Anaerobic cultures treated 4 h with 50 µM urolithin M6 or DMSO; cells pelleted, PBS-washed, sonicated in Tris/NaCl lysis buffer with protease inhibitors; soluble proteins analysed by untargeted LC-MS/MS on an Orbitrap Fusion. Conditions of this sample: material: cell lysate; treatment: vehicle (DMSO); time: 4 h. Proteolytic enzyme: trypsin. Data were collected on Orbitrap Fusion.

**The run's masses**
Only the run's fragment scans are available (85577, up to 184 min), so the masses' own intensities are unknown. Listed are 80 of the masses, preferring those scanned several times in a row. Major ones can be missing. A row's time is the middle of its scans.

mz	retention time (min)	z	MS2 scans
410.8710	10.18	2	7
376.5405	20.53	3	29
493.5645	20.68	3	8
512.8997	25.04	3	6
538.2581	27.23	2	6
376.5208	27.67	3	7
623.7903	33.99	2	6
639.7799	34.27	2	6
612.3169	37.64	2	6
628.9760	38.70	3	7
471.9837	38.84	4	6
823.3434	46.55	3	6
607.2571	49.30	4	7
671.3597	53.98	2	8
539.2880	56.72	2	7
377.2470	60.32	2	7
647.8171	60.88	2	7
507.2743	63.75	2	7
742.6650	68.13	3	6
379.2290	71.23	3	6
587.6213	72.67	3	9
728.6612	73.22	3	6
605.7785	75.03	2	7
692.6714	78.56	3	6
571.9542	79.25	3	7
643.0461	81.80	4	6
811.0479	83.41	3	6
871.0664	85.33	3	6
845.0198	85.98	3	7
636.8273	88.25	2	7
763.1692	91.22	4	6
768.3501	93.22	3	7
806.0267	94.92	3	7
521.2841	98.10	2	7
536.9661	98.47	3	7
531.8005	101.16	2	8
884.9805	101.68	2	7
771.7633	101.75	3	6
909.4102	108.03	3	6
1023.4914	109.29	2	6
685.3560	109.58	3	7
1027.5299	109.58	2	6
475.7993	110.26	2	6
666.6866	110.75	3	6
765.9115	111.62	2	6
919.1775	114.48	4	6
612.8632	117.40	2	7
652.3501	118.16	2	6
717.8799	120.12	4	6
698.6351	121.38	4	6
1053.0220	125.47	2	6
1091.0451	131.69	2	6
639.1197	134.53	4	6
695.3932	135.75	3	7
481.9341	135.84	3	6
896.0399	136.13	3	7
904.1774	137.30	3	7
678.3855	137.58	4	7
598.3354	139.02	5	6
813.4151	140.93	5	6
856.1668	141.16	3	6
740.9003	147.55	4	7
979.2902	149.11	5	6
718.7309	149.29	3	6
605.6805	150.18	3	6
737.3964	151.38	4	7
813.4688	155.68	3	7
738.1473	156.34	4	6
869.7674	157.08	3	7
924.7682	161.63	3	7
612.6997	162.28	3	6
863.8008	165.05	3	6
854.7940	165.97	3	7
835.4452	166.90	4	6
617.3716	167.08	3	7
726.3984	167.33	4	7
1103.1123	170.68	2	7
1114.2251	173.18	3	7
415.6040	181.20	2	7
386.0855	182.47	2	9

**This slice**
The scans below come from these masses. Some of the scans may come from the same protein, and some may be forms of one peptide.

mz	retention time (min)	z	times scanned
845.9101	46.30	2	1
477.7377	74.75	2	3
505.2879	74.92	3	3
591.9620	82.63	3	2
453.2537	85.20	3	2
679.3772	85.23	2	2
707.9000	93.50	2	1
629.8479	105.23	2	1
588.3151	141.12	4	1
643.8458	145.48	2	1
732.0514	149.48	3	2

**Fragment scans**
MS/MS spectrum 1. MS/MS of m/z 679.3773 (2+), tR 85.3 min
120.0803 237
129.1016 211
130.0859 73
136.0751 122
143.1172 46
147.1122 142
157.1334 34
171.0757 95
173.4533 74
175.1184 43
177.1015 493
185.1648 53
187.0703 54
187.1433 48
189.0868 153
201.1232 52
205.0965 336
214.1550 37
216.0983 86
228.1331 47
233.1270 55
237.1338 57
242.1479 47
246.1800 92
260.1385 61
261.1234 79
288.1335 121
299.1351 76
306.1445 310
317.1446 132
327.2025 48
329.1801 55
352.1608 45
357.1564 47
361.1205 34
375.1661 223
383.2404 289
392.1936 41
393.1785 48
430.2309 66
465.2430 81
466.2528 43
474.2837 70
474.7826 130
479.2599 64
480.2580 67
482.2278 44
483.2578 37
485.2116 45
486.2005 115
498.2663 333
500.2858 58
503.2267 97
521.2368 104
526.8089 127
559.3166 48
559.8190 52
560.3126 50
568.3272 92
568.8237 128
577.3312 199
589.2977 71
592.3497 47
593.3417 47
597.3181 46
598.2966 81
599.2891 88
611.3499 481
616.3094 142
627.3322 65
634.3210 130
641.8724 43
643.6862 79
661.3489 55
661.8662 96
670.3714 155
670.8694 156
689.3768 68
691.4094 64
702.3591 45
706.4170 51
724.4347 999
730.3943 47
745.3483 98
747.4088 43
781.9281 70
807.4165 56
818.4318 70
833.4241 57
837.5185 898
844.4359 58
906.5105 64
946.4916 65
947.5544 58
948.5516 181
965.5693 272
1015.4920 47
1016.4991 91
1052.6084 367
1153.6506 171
Plausible peptides:
1) GFTSQIIIDHVK, confident, 99%
Protein: Sirohydrochlorin cobaltochelatase (GPL26_20975, A0AA41K827, Enterocloster citroniae)
Peaks accounted for: imm(F) 120.0803; y1-H2O 129.1016; y1-NH3 130.0859; y1 147.1122; TS-H2O internal 171.0757; a2 177.1015; TS internal 189.0868; b2 205.0965; QI-CO internal 214.1550; SQ internal 216.0983; HV internal 237.1338; QI internal 242.1479; y2 246.1800; b3-H2O 288.1335; TSQ-H2O internal 299.1351; b3 306.1445; TSQ internal 317.1446; SQI internal 329.1801; DHV internal 352.1608; b4-H2O 375.1661; y3 383.2404; b4 393.1785; TSQI internal 430.2309; IDHV internal 465.2430; y8-H2O²⁺ 474.2837; y8-NH3²⁺ 474.7826; IIDH internal 479.2599; y4-H2O 480.2580; y4 498.2663; b5-H2O 503.2267; b5 521.2368; y9²⁺ 526.8089; y10-H2O²⁺ 568.3272; y10-NH3²⁺ 568.8237; y10²⁺ 577.3312; y5-H2O 593.3417; b11-H2O²⁺ 597.3181; y5 611.3499; b6-H2O 616.3094; b6 634.3210; p-H2O²⁺ 670.3714; p-NH3²⁺ 670.8694; y6-H2O 706.4170; y6 724.4347; b7 747.4088; y7 837.5185; y8-H2O 947.5544; y8-NH3 948.5516; y8 965.5693; y9 1052.6084; y10 1153.6506

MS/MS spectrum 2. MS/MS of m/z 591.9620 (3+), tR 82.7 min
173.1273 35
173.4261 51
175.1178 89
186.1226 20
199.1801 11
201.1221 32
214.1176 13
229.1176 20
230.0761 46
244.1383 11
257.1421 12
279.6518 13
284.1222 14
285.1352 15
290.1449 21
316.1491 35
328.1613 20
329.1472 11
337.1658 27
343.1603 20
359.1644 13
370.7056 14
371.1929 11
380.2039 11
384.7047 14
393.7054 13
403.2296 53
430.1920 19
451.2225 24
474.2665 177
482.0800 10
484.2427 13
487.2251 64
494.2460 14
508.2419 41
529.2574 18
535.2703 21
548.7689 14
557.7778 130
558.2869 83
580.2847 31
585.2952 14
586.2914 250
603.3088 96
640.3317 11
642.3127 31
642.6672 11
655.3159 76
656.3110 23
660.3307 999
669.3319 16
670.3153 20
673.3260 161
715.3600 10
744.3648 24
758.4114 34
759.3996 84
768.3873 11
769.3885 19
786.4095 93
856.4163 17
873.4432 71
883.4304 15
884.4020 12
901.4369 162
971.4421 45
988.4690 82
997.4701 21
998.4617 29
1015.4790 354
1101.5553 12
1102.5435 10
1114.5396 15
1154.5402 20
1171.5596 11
Plausible peptides:
1) SRDQVSIDNVGEALDR, confident, 99%
Protein: Sirohydrochlorin cobaltochelatase (GPL26_20975, A0AA41K827, Enterocloster citroniae)
Peaks accounted for: SI-CO internal 173.1273; y1 175.1178; NV-CO internal 186.1226; SI internal 201.1221; NV internal 214.1176; ID internal 229.1176; DN internal 230.0761; b2 244.1383; b5-NH3²⁺ 285.1352; y2 290.1449; SID internal 316.1491; b6-H2O²⁺ 328.1613; DNV internal 329.1472; b6²⁺ 337.1658; DQV internal 343.1603; b3 359.1644; y7-H2O²⁺ 371.1929; y7²⁺ 380.2039; b7-H2O²⁺ 384.7047; b7²⁺ 393.7054; y3 403.2296; DQVS internal 430.1920; b8²⁺ 451.2225; y4 474.2665; b4 487.2251; b9²⁺ 508.2419; b10-H2O²⁺ 548.7689; b10²⁺ 557.7778; y5-H2O 585.2952; b5 586.2914; y5 603.3088; y6-H2O 642.3127; b6-H2O 655.3159; y6 660.3307; b6 673.3260; a7 758.4114; y7 759.3996; b7-NH3 769.3885; b7 786.4095; y8-NH3 856.4163; y8 873.4432; b8-H2O 883.4304; b8-NH3 884.4020; b8 901.4369; y9-NH3 971.4421; y9 988.4690; b9-H2O 997.4701; b9-NH3 998.4617; b9 1015.4790; y10 1101.5553; b10 1114.5396; b11-NH3 1154.5402; b11 1171.5596

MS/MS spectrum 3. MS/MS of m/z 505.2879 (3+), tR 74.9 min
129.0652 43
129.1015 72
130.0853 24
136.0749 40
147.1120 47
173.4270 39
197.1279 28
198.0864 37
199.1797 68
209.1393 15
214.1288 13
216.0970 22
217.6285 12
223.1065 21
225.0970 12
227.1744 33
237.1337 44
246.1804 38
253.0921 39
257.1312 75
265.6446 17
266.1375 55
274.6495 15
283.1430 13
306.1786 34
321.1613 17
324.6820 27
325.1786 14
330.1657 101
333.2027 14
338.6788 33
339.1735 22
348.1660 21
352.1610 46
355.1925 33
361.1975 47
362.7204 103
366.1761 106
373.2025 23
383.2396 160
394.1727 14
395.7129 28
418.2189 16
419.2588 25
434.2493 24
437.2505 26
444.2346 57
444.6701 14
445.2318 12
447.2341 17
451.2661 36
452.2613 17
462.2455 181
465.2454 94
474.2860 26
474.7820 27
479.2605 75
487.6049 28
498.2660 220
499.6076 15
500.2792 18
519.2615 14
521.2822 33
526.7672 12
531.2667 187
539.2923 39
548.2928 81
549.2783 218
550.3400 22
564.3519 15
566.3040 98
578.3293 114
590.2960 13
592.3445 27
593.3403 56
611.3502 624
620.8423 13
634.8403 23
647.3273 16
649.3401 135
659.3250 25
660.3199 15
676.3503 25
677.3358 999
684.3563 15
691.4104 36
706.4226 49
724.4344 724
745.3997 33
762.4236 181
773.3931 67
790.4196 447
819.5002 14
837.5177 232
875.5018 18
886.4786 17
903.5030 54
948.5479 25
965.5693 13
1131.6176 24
Compared with scan 1, the neutral mass is about 156.10 Da heavier. Shared peaks include scan 1's y1, y2, y3, y4, y5, y6, y7 and y8. Moved by the same mass: scan 1's b2 to 361.1975 (b3 here), b3 to 462.2455 (b4 here), b4 to 549.2783 (b5 here), b5 to 677.3358 (b6 here), b6 to 790.4196 (b7 here).
Plausible peptides:
1) RGFTSQIIIDHVK, confident, 99%
Protein: Sirohydrochlorin cobaltochelatase (GPL26_20975, A0AA41K827, Enterocloster citroniae)
Peaks accounted for: y1-H2O 129.1015; y1-NH3 130.0853; y1 147.1120; SQ-H2O internal 198.0864; II-CO internal 199.1797; HV-CO internal 209.1393; b2 214.1288; SQ internal 216.0970; DH-CO internal 225.0970; II internal 227.1744; HV internal 237.1337; y2 246.1804; DH internal 253.0921; b5-H2O²⁺ 266.1375; y5²⁺ 306.1786; b6-H2O²⁺ 330.1657; a3 333.2027; b6²⁺ 339.1735; DHV internal 352.1610; b3 361.1975; y6²⁺ 362.7204; IDH internal 366.1761; y3 383.2396; b7²⁺ 395.7129; y7²⁺ 419.2588; a4 434.2493; b4-H2O 444.2346; b4 462.2455; IDHV internal 465.2454; y8-H2O²⁺ 474.2860; y8-NH3²⁺ 474.7820; IIDH internal 479.2605; y4 498.2660; p-NH3³⁺ 499.6076; b9-NH3²⁺ 500.2792; a5 521.2822; b5-H2O 531.2667; b5 549.2783; y5-H2O 593.3403; y5 611.3502; b11²⁺ 634.8403; a6 649.3401; b6-H2O 659.3250; b6 677.3358; y6-H2O 706.4226; y6 724.4344; a7 762.4236; b7-NH3 773.3931; b7 790.4196; y7-H2O 819.5002; y7 837.5177; b8-NH3 886.4786; b8 903.5030; y8-NH3 948.5479; y8 965.5693; b10 1131.6176

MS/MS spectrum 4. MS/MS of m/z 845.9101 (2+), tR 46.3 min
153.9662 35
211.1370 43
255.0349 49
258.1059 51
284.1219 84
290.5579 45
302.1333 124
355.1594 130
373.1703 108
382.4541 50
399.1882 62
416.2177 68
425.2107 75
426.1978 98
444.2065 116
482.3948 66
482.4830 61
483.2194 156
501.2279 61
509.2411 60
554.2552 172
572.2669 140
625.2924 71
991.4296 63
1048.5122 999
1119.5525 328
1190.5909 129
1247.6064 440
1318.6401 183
Plausible peptides:
1) ETAAAGAAPETTAETTAK, probable, 90%
Protein: Sirohydrochlorin cobaltochelatase (GPL26_20975, A0AA41K827, Enterocloster citroniae)
Peaks accounted for: b3-H2O 284.1219; b3 302.1333; b4-H2O 355.1594; b4 373.1703; APET internal 399.1882; b5-H2O 426.1978; b5 444.2065; b6-H2O 483.2194; b6 501.2279; b7-H2O 554.2552; b7 572.2669; b8-H2O 625.2924; y10 1048.5122; y11 1119.5525; y12 1190.5909; y13 1247.6064; y14 1318.6401

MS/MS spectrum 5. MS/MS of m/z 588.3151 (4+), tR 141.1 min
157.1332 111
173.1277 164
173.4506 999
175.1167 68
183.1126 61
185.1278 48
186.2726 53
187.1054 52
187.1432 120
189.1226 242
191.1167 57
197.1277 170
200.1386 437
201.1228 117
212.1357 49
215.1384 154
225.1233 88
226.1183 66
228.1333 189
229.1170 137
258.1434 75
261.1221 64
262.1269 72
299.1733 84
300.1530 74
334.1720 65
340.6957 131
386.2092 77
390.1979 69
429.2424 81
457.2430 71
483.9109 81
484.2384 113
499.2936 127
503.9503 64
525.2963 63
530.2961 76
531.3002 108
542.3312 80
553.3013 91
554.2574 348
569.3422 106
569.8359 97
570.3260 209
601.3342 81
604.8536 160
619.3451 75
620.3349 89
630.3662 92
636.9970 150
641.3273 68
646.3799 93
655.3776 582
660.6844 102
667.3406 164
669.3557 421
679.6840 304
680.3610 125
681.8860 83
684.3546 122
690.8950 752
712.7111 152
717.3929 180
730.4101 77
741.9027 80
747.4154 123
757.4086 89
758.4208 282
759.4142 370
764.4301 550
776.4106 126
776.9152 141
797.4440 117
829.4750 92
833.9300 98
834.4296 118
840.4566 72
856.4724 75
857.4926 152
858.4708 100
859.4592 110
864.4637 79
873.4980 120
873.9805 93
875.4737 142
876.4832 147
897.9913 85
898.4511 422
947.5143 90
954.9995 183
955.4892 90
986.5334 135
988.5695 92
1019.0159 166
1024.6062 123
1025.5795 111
Plausible peptides:
1) LTVGAIEDAIEKAFPDYSVRR, confident, 98%
Protein: Sirohydrochlorin cobaltochelatase (GPL26_20975, A0AA41K827, Enterocloster citroniae)
Peaks accounted for: y1 175.1167; a2 187.1432; b2-H2O 197.1277; b2 215.1384; y5²⁺ 340.6957; y16³⁺ 636.9970; y17³⁺ 660.6844; y18³⁺ 679.6840; y11²⁺ 684.3546; y19³⁺ 712.7111; y13²⁺ 776.4106; y13²⁺ iso1 776.9152; y14²⁺ 833.9300; y14²⁺ iso1 834.4296; y15²⁺ 898.4511; y16²⁺ 954.9995; y18²⁺ 1019.0159

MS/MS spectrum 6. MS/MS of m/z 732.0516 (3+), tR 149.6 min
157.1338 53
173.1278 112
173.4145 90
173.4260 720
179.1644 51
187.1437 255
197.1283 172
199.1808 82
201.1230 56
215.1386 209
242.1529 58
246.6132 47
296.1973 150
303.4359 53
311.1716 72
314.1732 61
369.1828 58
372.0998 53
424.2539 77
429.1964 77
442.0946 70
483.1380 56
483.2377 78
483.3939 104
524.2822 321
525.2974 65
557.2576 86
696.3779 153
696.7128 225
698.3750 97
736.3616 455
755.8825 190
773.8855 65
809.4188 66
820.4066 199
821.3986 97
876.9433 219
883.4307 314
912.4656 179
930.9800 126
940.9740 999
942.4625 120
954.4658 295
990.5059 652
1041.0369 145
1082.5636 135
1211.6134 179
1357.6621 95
Relative to scan 5, this peptide measures about 156.10 Da lighter. Recurring here: scan 5's b2. Shifted by that mass, divided by the ion's charge: that scan's y13²⁺ to 698.3750 (y12²⁺ here), y14²⁺ to 755.8825 (y13²⁺ here), y15²⁺ to 820.4066 (y14²⁺ here), y16²⁺ to 876.9433 (y15²⁺ here), y18²⁺ to 940.9740 (y17²⁺ here).
Plausible peptides:
1) LTVGAIEDAIEKAFPDYSVR, confident, 99%
Protein: Sirohydrochlorin cobaltochelatase (GPL26_20975, A0AA41K827, Enterocloster citroniae)
Peaks accounted for: TV-CO internal 173.1278; a2 187.1437; b2-H2O 197.1283; TV internal 201.1230; b2 215.1386; b3-H2O 296.1973; AIE internal 314.1732; b5-H2O 424.2539; AIED internal 429.1964; y4 524.2822; y12²⁺ 698.3750; y6 736.3616; y13²⁺ 755.8825; y14²⁺ 820.4066; y15²⁺ 876.9433; y7 883.4307; y16²⁺ 912.4656; y17²⁺ 940.9740; y8 954.4658; y18²⁺ 990.5059; y19²⁺ 1041.0369; y9 1082.5636; y10 1211.6134

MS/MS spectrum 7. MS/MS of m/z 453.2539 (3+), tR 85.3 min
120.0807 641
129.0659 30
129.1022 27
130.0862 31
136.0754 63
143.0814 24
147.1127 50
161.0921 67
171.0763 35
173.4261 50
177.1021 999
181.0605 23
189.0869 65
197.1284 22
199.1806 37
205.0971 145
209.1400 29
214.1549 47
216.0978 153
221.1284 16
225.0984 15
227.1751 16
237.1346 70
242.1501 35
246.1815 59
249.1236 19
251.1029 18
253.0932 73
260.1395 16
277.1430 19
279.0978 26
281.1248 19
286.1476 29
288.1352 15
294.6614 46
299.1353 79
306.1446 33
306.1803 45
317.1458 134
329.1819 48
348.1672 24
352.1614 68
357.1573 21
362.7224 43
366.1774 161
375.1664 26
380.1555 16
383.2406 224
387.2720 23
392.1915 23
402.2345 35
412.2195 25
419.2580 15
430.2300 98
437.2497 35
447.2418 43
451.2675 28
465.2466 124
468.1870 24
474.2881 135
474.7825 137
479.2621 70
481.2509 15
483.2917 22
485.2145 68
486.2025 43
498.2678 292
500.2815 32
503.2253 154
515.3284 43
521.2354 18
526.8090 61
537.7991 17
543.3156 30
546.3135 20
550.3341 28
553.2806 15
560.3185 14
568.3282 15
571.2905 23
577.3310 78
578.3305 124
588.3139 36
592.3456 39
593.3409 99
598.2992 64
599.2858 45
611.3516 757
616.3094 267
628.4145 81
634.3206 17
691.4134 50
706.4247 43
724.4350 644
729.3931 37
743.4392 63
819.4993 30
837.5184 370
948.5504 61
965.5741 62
Same neutral mass as scan 1, at another charge and at about the same time. The peaks in common include scan 1's y3, y4, y5, y6, y7, y8, y9²⁺ and y10²⁺.
Plausible peptides:
1) GFTSQIIIDHVK, confident, 99%
Protein: Sirohydrochlorin cobaltochelatase (GPL26_20975, A0AA41K827, Enterocloster citroniae)
Peaks accounted for: imm(F) 120.0807; y1-H2O 129.1022; y1-NH3 130.0862; y1 147.1127; TS-CO internal 161.0921; TS-H2O internal 171.0763; a2 177.1021; TS internal 189.0869; II-CO internal 199.1806; b2 205.0971; HV-CO internal 209.1400; QI-CO internal 214.1549; SQ internal 216.0978; FT-CO internal 221.1284; DH-CO internal 225.0984; II internal 227.1751; HV internal 237.1346; QI internal 242.1501; y2 246.1815; FT internal 249.1236; DH internal 253.0932; b3-H2O 288.1352; TSQ-H2O internal 299.1353; b3 306.1446; y5²⁺ 306.1803; TSQ internal 317.1458; SQI internal 329.1819; DHV internal 352.1614; y6²⁺ 362.7224; IDH internal 366.1774; b4-H2O 375.1664; y3 383.2406; TSQI internal 430.2300; IDHV internal 465.2466; y8-H2O²⁺ 474.2881; y8-NH3²⁺ 474.7825; IIDH internal 479.2621; y8²⁺ 483.2917; y4 498.2678; b5-H2O 503.2253; b5 521.2354; y9²⁺ 526.8090; y10-H2O²⁺ 568.3282; y10²⁺ 577.3310; y5-H2O 593.3409; y5 611.3516; b6-H2O 616.3094; b6 634.3206; y6-H2O 706.4247; y6 724.4350; b7-H2O 729.3931; y7 837.5184; y8-NH3 948.5504; y8 965.5741

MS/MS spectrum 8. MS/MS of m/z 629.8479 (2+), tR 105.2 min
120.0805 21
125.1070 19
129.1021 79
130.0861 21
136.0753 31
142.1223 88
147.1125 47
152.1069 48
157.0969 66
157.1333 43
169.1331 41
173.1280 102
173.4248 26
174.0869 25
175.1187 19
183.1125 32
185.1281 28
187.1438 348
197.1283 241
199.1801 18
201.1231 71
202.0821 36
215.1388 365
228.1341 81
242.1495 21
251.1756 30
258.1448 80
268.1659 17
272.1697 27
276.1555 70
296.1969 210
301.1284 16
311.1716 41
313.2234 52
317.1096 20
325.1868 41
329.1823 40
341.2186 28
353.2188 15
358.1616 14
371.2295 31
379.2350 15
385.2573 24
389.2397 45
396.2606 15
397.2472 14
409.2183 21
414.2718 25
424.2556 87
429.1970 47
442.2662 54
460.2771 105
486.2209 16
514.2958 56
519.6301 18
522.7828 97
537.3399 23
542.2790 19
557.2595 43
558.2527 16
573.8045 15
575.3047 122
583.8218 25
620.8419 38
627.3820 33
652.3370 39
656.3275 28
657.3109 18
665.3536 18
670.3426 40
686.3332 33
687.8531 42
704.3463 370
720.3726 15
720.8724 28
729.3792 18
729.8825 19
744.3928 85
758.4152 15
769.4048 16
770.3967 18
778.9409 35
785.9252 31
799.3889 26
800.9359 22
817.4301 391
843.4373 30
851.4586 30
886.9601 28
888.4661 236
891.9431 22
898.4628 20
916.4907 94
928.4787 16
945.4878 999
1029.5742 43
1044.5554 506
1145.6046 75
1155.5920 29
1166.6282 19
Relative to scan 6, the neutral mass is about 935.45 Da lighter. Shared peaks include that scan's b2. Moved by the same mass, divided by the ion's charge: scan 6's y9 to 147.1125 (y1 here), y10 to 276.1555 (y2 here), y15²⁺ to 409.2183 (y7²⁺ here), y18²⁺ to 522.7828 (y10²⁺ here).
Plausible peptides:
1) LTVGAIEDAIEK, confident, 99%
Protein: Sirohydrochlorin cobaltochelatase (GPL26_20975, A0AA41K827, Enterocloster citroniae)
Peaks accounted for: y1-H2O 129.1021; y1-NH3 130.0861; y1 147.1125; VG internal 157.0969; AI-CO internal 157.1333; TV-CO internal 173.1280; TV-H2O internal 183.1125; AI internal 185.1281; a2 187.1438; b2-H2O 197.1283; TV internal 201.1231; b2 215.1388; VGA internal 228.1341; GAI internal 242.1495; y2-H2O 258.1448; y2 276.1555; b3-H2O 296.1969; TVGA internal 329.1823; VGAI internal 341.2186; b4-H2O 353.2188; IED internal 358.1616; b4 371.2295; y3 389.2397; y7²⁺ 409.2183; a5 414.2718; b5-H2O 424.2556; AIED internal 429.1970; b5 442.2662; y4 460.2771; y10²⁺ 522.7828; b6-H2O 537.3399; y5 575.3047; p-H2O²⁺ 620.8419; y6-H2O 686.3332; y6 704.3463; y7 817.4301; y8 888.4661; y9 945.4878; y10 1044.5554; y11 1145.6046
Probable second peptide in the scan: NSDIQYHIGTMIEIPR, charge 3, m/z 629.65; its peaks: y1 175.1187; b2 202.0821; y2 272.1697; b3 317.1096; y3 385.2573; y4 514.2958; b5 558.2527; y5 627.3820; y8 916.4907; y9 1029.5742; y10 1166.6282

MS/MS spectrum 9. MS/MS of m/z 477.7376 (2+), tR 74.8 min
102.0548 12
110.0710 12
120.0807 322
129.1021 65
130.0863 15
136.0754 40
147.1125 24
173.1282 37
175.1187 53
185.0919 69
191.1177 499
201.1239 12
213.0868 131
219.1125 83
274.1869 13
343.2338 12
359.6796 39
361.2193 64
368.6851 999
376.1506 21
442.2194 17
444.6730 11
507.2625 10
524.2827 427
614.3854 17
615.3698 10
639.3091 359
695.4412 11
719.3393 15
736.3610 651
Plausible peptides:
1) AFPDYSVR, confident, 99%
Protein: Sirohydrochlorin cobaltochelatase (GPL26_20975, A0AA41K827, Enterocloster citroniae)
Peaks accounted for: imm(F) 120.0807; imm(Y) 136.0754; y1 175.1187; PD-CO internal 185.0919; a2 191.1177; PD internal 213.0868; b2 219.1125; y2 274.1869; y6-H2O²⁺ 359.6796; y3 361.2193; y6²⁺ 368.6851; PDY internal 376.1506; y7²⁺ 442.2194; y4 524.2827; y5 639.3091; y6-NH3 719.3393; y6 736.3610

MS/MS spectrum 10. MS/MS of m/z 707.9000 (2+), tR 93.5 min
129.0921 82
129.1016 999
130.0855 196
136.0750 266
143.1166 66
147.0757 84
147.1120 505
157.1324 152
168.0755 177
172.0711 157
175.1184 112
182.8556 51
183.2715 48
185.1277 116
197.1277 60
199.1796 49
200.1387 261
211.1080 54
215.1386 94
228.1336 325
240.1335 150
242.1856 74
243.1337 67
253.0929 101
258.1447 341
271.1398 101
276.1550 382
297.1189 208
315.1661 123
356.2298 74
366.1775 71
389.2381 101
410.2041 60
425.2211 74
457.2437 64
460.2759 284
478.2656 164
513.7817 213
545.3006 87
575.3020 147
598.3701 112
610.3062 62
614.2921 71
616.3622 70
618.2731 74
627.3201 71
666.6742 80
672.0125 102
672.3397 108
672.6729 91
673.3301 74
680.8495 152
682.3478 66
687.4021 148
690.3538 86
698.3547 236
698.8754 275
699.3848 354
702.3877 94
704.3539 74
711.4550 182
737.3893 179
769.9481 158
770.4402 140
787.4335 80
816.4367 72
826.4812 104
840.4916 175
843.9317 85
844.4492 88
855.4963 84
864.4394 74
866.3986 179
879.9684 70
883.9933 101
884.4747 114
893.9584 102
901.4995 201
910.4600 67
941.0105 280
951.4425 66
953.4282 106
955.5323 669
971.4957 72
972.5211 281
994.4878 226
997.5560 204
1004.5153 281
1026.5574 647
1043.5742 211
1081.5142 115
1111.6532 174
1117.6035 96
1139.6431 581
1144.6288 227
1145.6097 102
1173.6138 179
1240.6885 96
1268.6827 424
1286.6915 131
Relative to scan 8, the neutral mass is about 156.10 Da heavier. The peaks in common include scan 8's y1, y2, y3, y4, y5, y6 and y11. Moved by the same mass: scan 8's b5 to 598.3701 (b6 here).
Plausible peptides:
1) RLTVGAIEDAIEK, confident, 99%
Protein: Sirohydrochlorin cobaltochelatase (GPL26_20975, A0AA41K827, Enterocloster citroniae)
Peaks accounted for: y1-H2O 129.1016; y1-NH3 130.0855; y1 147.1120; VGA internal 228.1336; y2-H2O 258.1447; y2 276.1550; b7²⁺ 356.2298; y3 389.2381; y4 460.2759; b9²⁺ 478.2656; b10²⁺ 513.7817; y5 575.3020; b6 598.3701; p-NH3²⁺ 699.3848; y6 704.3539; b7 711.4550; b8 840.4916; b9 955.5323; b10 1026.5574; a11 1111.6532; b11 1139.6431; y11 1145.6097; y12-H2O 1240.6885; b12 1268.6827

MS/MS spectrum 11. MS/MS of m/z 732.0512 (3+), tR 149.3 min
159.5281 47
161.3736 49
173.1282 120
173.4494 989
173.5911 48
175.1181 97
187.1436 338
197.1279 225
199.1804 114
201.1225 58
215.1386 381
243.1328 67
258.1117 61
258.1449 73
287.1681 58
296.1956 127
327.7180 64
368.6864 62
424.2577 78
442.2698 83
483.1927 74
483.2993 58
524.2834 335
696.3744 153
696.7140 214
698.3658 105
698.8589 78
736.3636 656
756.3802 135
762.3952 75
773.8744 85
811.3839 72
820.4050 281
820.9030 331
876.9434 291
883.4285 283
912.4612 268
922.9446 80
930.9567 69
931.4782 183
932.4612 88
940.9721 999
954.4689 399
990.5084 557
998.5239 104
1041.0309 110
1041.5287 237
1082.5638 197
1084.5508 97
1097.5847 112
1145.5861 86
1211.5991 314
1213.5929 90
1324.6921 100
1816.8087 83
Same precursor as scan 6 and at about the same time. Recurring here: that scan's y10, y12²⁺, y14²⁺, y15²⁺, y16²⁺, y17²⁺, y18²⁺ and y19²⁺.
Plausible peptides:
1) LTVGAIEDAIEKAFPDYSVR, confident, 99%
Protein: Sirohydrochlorin cobaltochelatase (GPL26_20975, A0AA41K827, Enterocloster citroniae)
Peaks accounted for: TV-CO internal 173.1282; y1 175.1181; a2 187.1436; b2-H2O 197.1279; TV internal 201.1225; b2 215.1386; IE internal 243.1328; EK internal 258.1449; b3-H2O 296.1956; y6²⁺ 368.6864; b5-H2O 424.2577; b5 442.2698; y4 524.2834; y12²⁺ 698.3658; y6 736.3636; y14²⁺ 820.4050; y14²⁺ iso1 820.9030; y15²⁺ 876.9434; y7 883.4285; y16²⁺ 912.4612; y17-NH3²⁺ 932.4612; y17²⁺ 940.9721; y8 954.4689; y18²⁺ 990.5084; y19²⁺ 1041.0309; y19²⁺ iso1 1041.5287; y9 1082.5638; y10 1211.5991; y11 1324.6921

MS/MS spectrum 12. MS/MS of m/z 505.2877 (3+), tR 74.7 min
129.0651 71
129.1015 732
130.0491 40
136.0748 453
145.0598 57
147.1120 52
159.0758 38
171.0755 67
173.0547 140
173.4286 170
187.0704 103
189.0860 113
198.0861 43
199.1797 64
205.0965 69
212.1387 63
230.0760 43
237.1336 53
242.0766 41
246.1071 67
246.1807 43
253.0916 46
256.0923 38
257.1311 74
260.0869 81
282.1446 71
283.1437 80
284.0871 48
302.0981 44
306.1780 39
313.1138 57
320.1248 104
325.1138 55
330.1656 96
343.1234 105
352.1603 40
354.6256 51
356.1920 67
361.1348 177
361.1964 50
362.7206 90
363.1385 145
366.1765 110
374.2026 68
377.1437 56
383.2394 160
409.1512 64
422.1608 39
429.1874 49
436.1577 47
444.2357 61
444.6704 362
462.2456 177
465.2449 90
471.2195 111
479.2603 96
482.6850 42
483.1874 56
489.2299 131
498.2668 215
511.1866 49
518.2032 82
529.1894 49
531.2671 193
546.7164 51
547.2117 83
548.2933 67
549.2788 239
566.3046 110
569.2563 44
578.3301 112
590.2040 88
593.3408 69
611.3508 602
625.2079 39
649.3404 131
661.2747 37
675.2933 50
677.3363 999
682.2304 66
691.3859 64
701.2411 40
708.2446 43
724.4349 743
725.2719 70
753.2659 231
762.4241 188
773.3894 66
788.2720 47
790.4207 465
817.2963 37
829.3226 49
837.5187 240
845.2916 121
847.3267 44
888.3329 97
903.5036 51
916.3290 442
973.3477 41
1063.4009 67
Same precursor as scan 3 and at about the same time. Recurring here: scan 3's y2, y3, y4, y5, y5²⁺, y6, y6²⁺ and y7.
Plausible peptides:
1) RGFTSQIIIDHVK, confident, 99%
Protein: Sirohydrochlorin cobaltochelatase (GPL26_20975, A0AA41K827, Enterocloster citroniae)
Peaks accounted for: y1-H2O 129.1015; y1 147.1120; y2 246.1807; y5²⁺ 306.1780; b6-H2O²⁺ 330.1656; DHV internal 352.1603; b3 361.1964; y6²⁺ 362.7206; IDH internal 366.1765; y3 383.2394; b4-H2O 444.2357; b4 462.2456; IDHV internal 465.2449; IIDH internal 479.2603; y4 498.2668; b5-H2O 531.2671; b5 549.2788; y5-H2O 593.3408; y5 611.3508; a6 649.3404; b6 677.3363; y6 724.4349; a7 762.4241; b7-NH3 773.3894; b7 790.4207; y7 837.5187; b8 903.5036

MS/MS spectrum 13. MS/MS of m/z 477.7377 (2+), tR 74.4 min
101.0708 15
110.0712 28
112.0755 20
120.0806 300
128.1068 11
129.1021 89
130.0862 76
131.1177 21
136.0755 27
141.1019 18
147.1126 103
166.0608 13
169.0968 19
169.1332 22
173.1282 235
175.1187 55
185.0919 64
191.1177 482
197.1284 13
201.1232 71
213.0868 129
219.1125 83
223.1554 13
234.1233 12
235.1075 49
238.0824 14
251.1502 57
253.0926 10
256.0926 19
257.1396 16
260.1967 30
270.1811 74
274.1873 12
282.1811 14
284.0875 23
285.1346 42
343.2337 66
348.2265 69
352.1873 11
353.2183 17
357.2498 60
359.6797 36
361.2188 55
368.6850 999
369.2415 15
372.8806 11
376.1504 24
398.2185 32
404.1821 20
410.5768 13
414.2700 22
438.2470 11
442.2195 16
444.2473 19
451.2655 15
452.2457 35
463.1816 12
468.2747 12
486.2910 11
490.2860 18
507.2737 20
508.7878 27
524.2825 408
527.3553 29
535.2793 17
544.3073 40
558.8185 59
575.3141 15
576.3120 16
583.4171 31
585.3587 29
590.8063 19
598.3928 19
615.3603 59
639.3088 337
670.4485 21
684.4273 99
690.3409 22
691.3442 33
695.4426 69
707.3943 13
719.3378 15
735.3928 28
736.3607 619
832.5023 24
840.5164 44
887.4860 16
The same precursor as scan 9 and at about the same time. Recurring here: scan 9's y1, y2, y3, y4, y5, y6, y6²⁺ and y7²⁺.
Plausible peptides:
1) AFPDYSVR, confident, 99%
Protein: Sirohydrochlorin cobaltochelatase (GPL26_20975, A0AA41K827, Enterocloster citroniae)
Peaks accounted for: imm(F) 120.0806; imm(Y) 136.0755; y1 175.1187; PD-CO internal 185.0919; a2 191.1177; PD internal 213.0868; b2 219.1125; y2 274.1873; y6-H2O²⁺ 359.6797; y3 361.2188; y6²⁺ 368.6850; PDY internal 376.1504; y7²⁺ 442.2195; PDYS internal 463.1816; y4 524.2825; y5 639.3088; y6-NH3 719.3378; y6 736.3607
Probable second peptide in the scan: TVLHFHPAIAPVK, charge 3, m/z 477.28; its peaks: y1 147.1126; b2 201.1232; y3 343.2337; y4 414.2700; b4 451.2655; y5 527.3553; y6 598.3928; y7 695.4426; b6 735.3928; y8 832.5023

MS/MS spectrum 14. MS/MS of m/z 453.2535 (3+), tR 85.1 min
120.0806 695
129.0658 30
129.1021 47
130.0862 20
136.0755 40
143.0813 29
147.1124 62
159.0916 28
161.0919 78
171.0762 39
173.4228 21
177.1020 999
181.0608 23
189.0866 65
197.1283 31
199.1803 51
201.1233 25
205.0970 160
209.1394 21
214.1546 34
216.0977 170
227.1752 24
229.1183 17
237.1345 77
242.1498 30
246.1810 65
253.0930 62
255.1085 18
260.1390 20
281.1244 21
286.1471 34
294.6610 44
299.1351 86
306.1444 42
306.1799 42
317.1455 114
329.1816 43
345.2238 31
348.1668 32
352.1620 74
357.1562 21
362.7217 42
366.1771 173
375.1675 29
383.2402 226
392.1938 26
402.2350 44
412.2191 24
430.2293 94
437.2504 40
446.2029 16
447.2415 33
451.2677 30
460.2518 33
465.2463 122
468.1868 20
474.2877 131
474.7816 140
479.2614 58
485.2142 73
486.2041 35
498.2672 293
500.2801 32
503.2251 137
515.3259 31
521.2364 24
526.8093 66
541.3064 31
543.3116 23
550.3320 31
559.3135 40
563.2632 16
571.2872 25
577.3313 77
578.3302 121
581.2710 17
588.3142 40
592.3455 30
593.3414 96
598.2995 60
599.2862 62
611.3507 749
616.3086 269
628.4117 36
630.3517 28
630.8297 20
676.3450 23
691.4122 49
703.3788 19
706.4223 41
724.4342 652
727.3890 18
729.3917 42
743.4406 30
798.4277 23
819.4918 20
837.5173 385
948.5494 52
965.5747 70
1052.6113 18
Same precursor as scan 7 and at about the same time. Shared peaks include scan 7's y5, y5²⁺, y6, y6²⁺, y7, y8, y9²⁺ and y10²⁺.
Plausible peptides:
1) GFTSQIIIDHVK, confident, 99%
Protein: Sirohydrochlorin cobaltochelatase (GPL26_20975, A0AA41K827, Enterocloster citroniae)
Peaks accounted for: imm(F) 120.0806; y1-H2O 129.1021; y1-NH3 130.0862; y1 147.1124; TS-CO internal 161.0919; TS-H2O internal 171.0762; a2 177.1020; TS internal 189.0866; II-CO internal 199.1803; ID-CO internal 201.1233; b2 205.0970; HV-CO internal 209.1394; QI-CO internal 214.1546; SQ internal 216.0977; II internal 227.1752; ID internal 229.1183; HV internal 237.1345; QI internal 242.1498; y2 246.1810; DH internal 253.0930; TSQ-H2O internal 299.1351; b3 306.1444; y5²⁺ 306.1799; TSQ internal 317.1455; SQI internal 329.1816; DHV internal 352.1620; y6²⁺ 362.7217; IDH internal 366.1771; b4-H2O 375.1675; y3 383.2402; TSQI internal 430.2293; IDHV internal 465.2463; y8-H2O²⁺ 474.2877; y8-NH3²⁺ 474.7816; IIDH internal 479.2614; y4 498.2672; b5-H2O 503.2251; b5 521.2364; y9²⁺ 526.8093; y10²⁺ 577.3313; y5-H2O 593.3414; y5 611.3507; b6-H2O 616.3086; y6-H2O 706.4223; y6 724.4342; b7-H2O 729.3917; y7 837.5173; y8-NH3 948.5494; y8 965.5747; y9 1052.6113

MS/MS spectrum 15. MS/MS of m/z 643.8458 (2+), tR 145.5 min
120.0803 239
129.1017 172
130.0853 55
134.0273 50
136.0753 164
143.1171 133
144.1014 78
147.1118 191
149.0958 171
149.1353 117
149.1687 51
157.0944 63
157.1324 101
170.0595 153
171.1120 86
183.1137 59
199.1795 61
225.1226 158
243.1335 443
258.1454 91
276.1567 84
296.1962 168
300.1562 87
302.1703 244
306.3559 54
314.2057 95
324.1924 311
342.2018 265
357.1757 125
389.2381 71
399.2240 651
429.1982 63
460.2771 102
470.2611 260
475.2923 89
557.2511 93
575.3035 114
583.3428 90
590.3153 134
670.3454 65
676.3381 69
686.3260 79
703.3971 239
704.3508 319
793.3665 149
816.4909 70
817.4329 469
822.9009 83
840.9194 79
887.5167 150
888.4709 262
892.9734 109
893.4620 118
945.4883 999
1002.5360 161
Relative to scan 8, this peptide measures about 28.00 Da heavier. Shared peaks include scan 8's y2, y3, y4, y5, y6, y7, y8 and y9. Moved by the same mass: that scan's b2 to 243.1335, b4 to 399.2240, b5 to 470.2611.
Plausible peptides:
1) (+27.99)-LTVGAIEDAIEK, probable, 90%
Protein: Sirohydrochlorin cobaltochelatase (GPL26_20975, A0AA41K827, Enterocloster citroniae)
Peaks accounted for: y1-H2O 129.1017; y1-NH3 130.0853; y1 147.1118; b2-H2O 225.1226; b2 243.1335; y2-H2O 258.1454; y2 276.1567; DAI internal 300.1562; a3 314.2057; b3-H2O 324.1924; b3 342.2018; y3 389.2381; b4 399.2240; AIED internal 429.1982; y4 460.2771; b5 470.2611; y5 575.3035; b6 583.3428; y6-H2O 686.3260; y6 704.3508; y7 817.4329; y8 888.4709; y9 945.4883

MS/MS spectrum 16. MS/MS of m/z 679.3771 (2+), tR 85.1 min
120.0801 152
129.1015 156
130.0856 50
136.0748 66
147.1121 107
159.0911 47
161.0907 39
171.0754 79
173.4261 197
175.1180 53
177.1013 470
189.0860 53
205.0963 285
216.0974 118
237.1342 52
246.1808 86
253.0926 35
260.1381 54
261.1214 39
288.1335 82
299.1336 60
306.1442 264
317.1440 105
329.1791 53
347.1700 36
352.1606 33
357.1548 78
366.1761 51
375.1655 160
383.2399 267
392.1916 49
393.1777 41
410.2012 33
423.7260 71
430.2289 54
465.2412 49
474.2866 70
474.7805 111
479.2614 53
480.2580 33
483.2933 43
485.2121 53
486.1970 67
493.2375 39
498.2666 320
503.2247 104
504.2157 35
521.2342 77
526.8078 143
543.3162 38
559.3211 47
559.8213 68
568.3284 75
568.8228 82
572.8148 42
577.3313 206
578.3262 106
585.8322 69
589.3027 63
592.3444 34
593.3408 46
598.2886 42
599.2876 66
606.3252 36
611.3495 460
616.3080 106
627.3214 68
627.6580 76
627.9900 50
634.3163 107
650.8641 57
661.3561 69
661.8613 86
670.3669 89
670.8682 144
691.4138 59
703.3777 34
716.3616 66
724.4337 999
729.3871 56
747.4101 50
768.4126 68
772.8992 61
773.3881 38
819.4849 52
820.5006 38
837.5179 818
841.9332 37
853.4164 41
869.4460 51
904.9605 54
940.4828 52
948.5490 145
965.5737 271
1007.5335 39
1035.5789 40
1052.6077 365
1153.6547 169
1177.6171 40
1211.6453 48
Same neutral mass as scan 7, in a different charge state and at about the same time. Shared peaks include scan 7's y4, y5, y6, y7, y8, y8²⁺, y9²⁺ and y10²⁺.
Plausible peptides:
1) GFTSQIIIDHVK, confident, 99%
Protein: Sirohydrochlorin cobaltochelatase (GPL26_20975, A0AA41K827, Enterocloster citroniae)
Peaks accounted for: imm(F) 120.0801; y1-H2O 129.1015; y1-NH3 130.0856; y1 147.1121; TS-CO internal 161.0907; TS-H2O internal 171.0754; a2 177.1013; TS internal 189.0860; b2 205.0963; SQ internal 216.0974; HV internal 237.1342; y2 246.1808; DH internal 253.0926; b3-H2O 288.1335; TSQ-H2O internal 299.1336; b3 306.1442; TSQ internal 317.1440; SQI internal 329.1791; DHV internal 352.1606; IDH internal 366.1761; b4-H2O 375.1655; y3 383.2399; b4 393.1777; TSQI internal 430.2289; IDHV internal 465.2412; y8-H2O²⁺ 474.2866; y8-NH3²⁺ 474.7805; IIDH internal 479.2614; y4-H2O 480.2580; y8²⁺ 483.2933; a5 493.2375; y4 498.2666; b5-H2O 503.2247; b5 521.2342; y9²⁺ 526.8078; y10-H2O²⁺ 568.3284; y10-NH3²⁺ 568.8228; y10²⁺ 577.3313; y5-H2O 593.3408; b11²⁺ 606.3252; y5 611.3495; b6-H2O 616.3080; b6 634.3163; y11²⁺ 650.8641; p-H2O²⁺ 670.3669; p-NH3²⁺ 670.8682; y6 724.4337; b7-H2O 729.3871; y7 837.5179; y8-NH3 948.5490; y8 965.5737; y9-NH3 1035.5789; y9 1052.6077; y10 1153.6547; b11 1211.6453

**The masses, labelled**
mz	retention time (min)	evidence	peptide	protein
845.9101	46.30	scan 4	ETAAAGAAPETTAETTAK	Sirohydrochlorin cobaltochelatase (A0AA41K827)
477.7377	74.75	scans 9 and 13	AFPDYSVR	Sirohydrochlorin cobaltochelatase (A0AA41K827)
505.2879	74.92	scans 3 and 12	RGFTSQIIIDHVK	Sirohydrochlorin cobaltochelatase (A0AA41K827)
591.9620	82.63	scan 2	SRDQVSIDNVGEALDR	Sirohydrochlorin cobaltochelatase (A0AA41K827)
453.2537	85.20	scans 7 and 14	GFTSQIIIDHVK	Sirohydrochlorin cobaltochelatase (A0AA41K827)
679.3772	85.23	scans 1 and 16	GFTSQIIIDHVK	Sirohydrochlorin cobaltochelatase (A0AA41K827)
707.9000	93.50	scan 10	RLTVGAIEDAIEK	Sirohydrochlorin cobaltochelatase (A0AA41K827)
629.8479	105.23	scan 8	LTVGAIEDAIEK	Sirohydrochlorin cobaltochelatase (A0AA41K827)
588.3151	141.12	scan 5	LTVGAIEDAIEKAFPDYSVRR	Sirohydrochlorin cobaltochelatase (A0AA41K827)
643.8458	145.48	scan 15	(+27.99)-LTVGAIEDAIEK	Sirohydrochlorin cobaltochelatase (A0AA41K827)
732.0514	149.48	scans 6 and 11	LTVGAIEDAIEKAFPDYSVR	Sirohydrochlorin cobaltochelatase (A0AA41K827)

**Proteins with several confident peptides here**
- Scans 1, 2, 3, 4, 5, 6, 7, 8, 9, 10, 11, 12, 13, 14, 15 and 16: 9 peptides of Sirohydrochlorin cobaltochelatase (GPL26_20975, A0AA41K827, Enterocloster citroniae). These scans cover residues 29-46 and 107-156 of its 351 residues.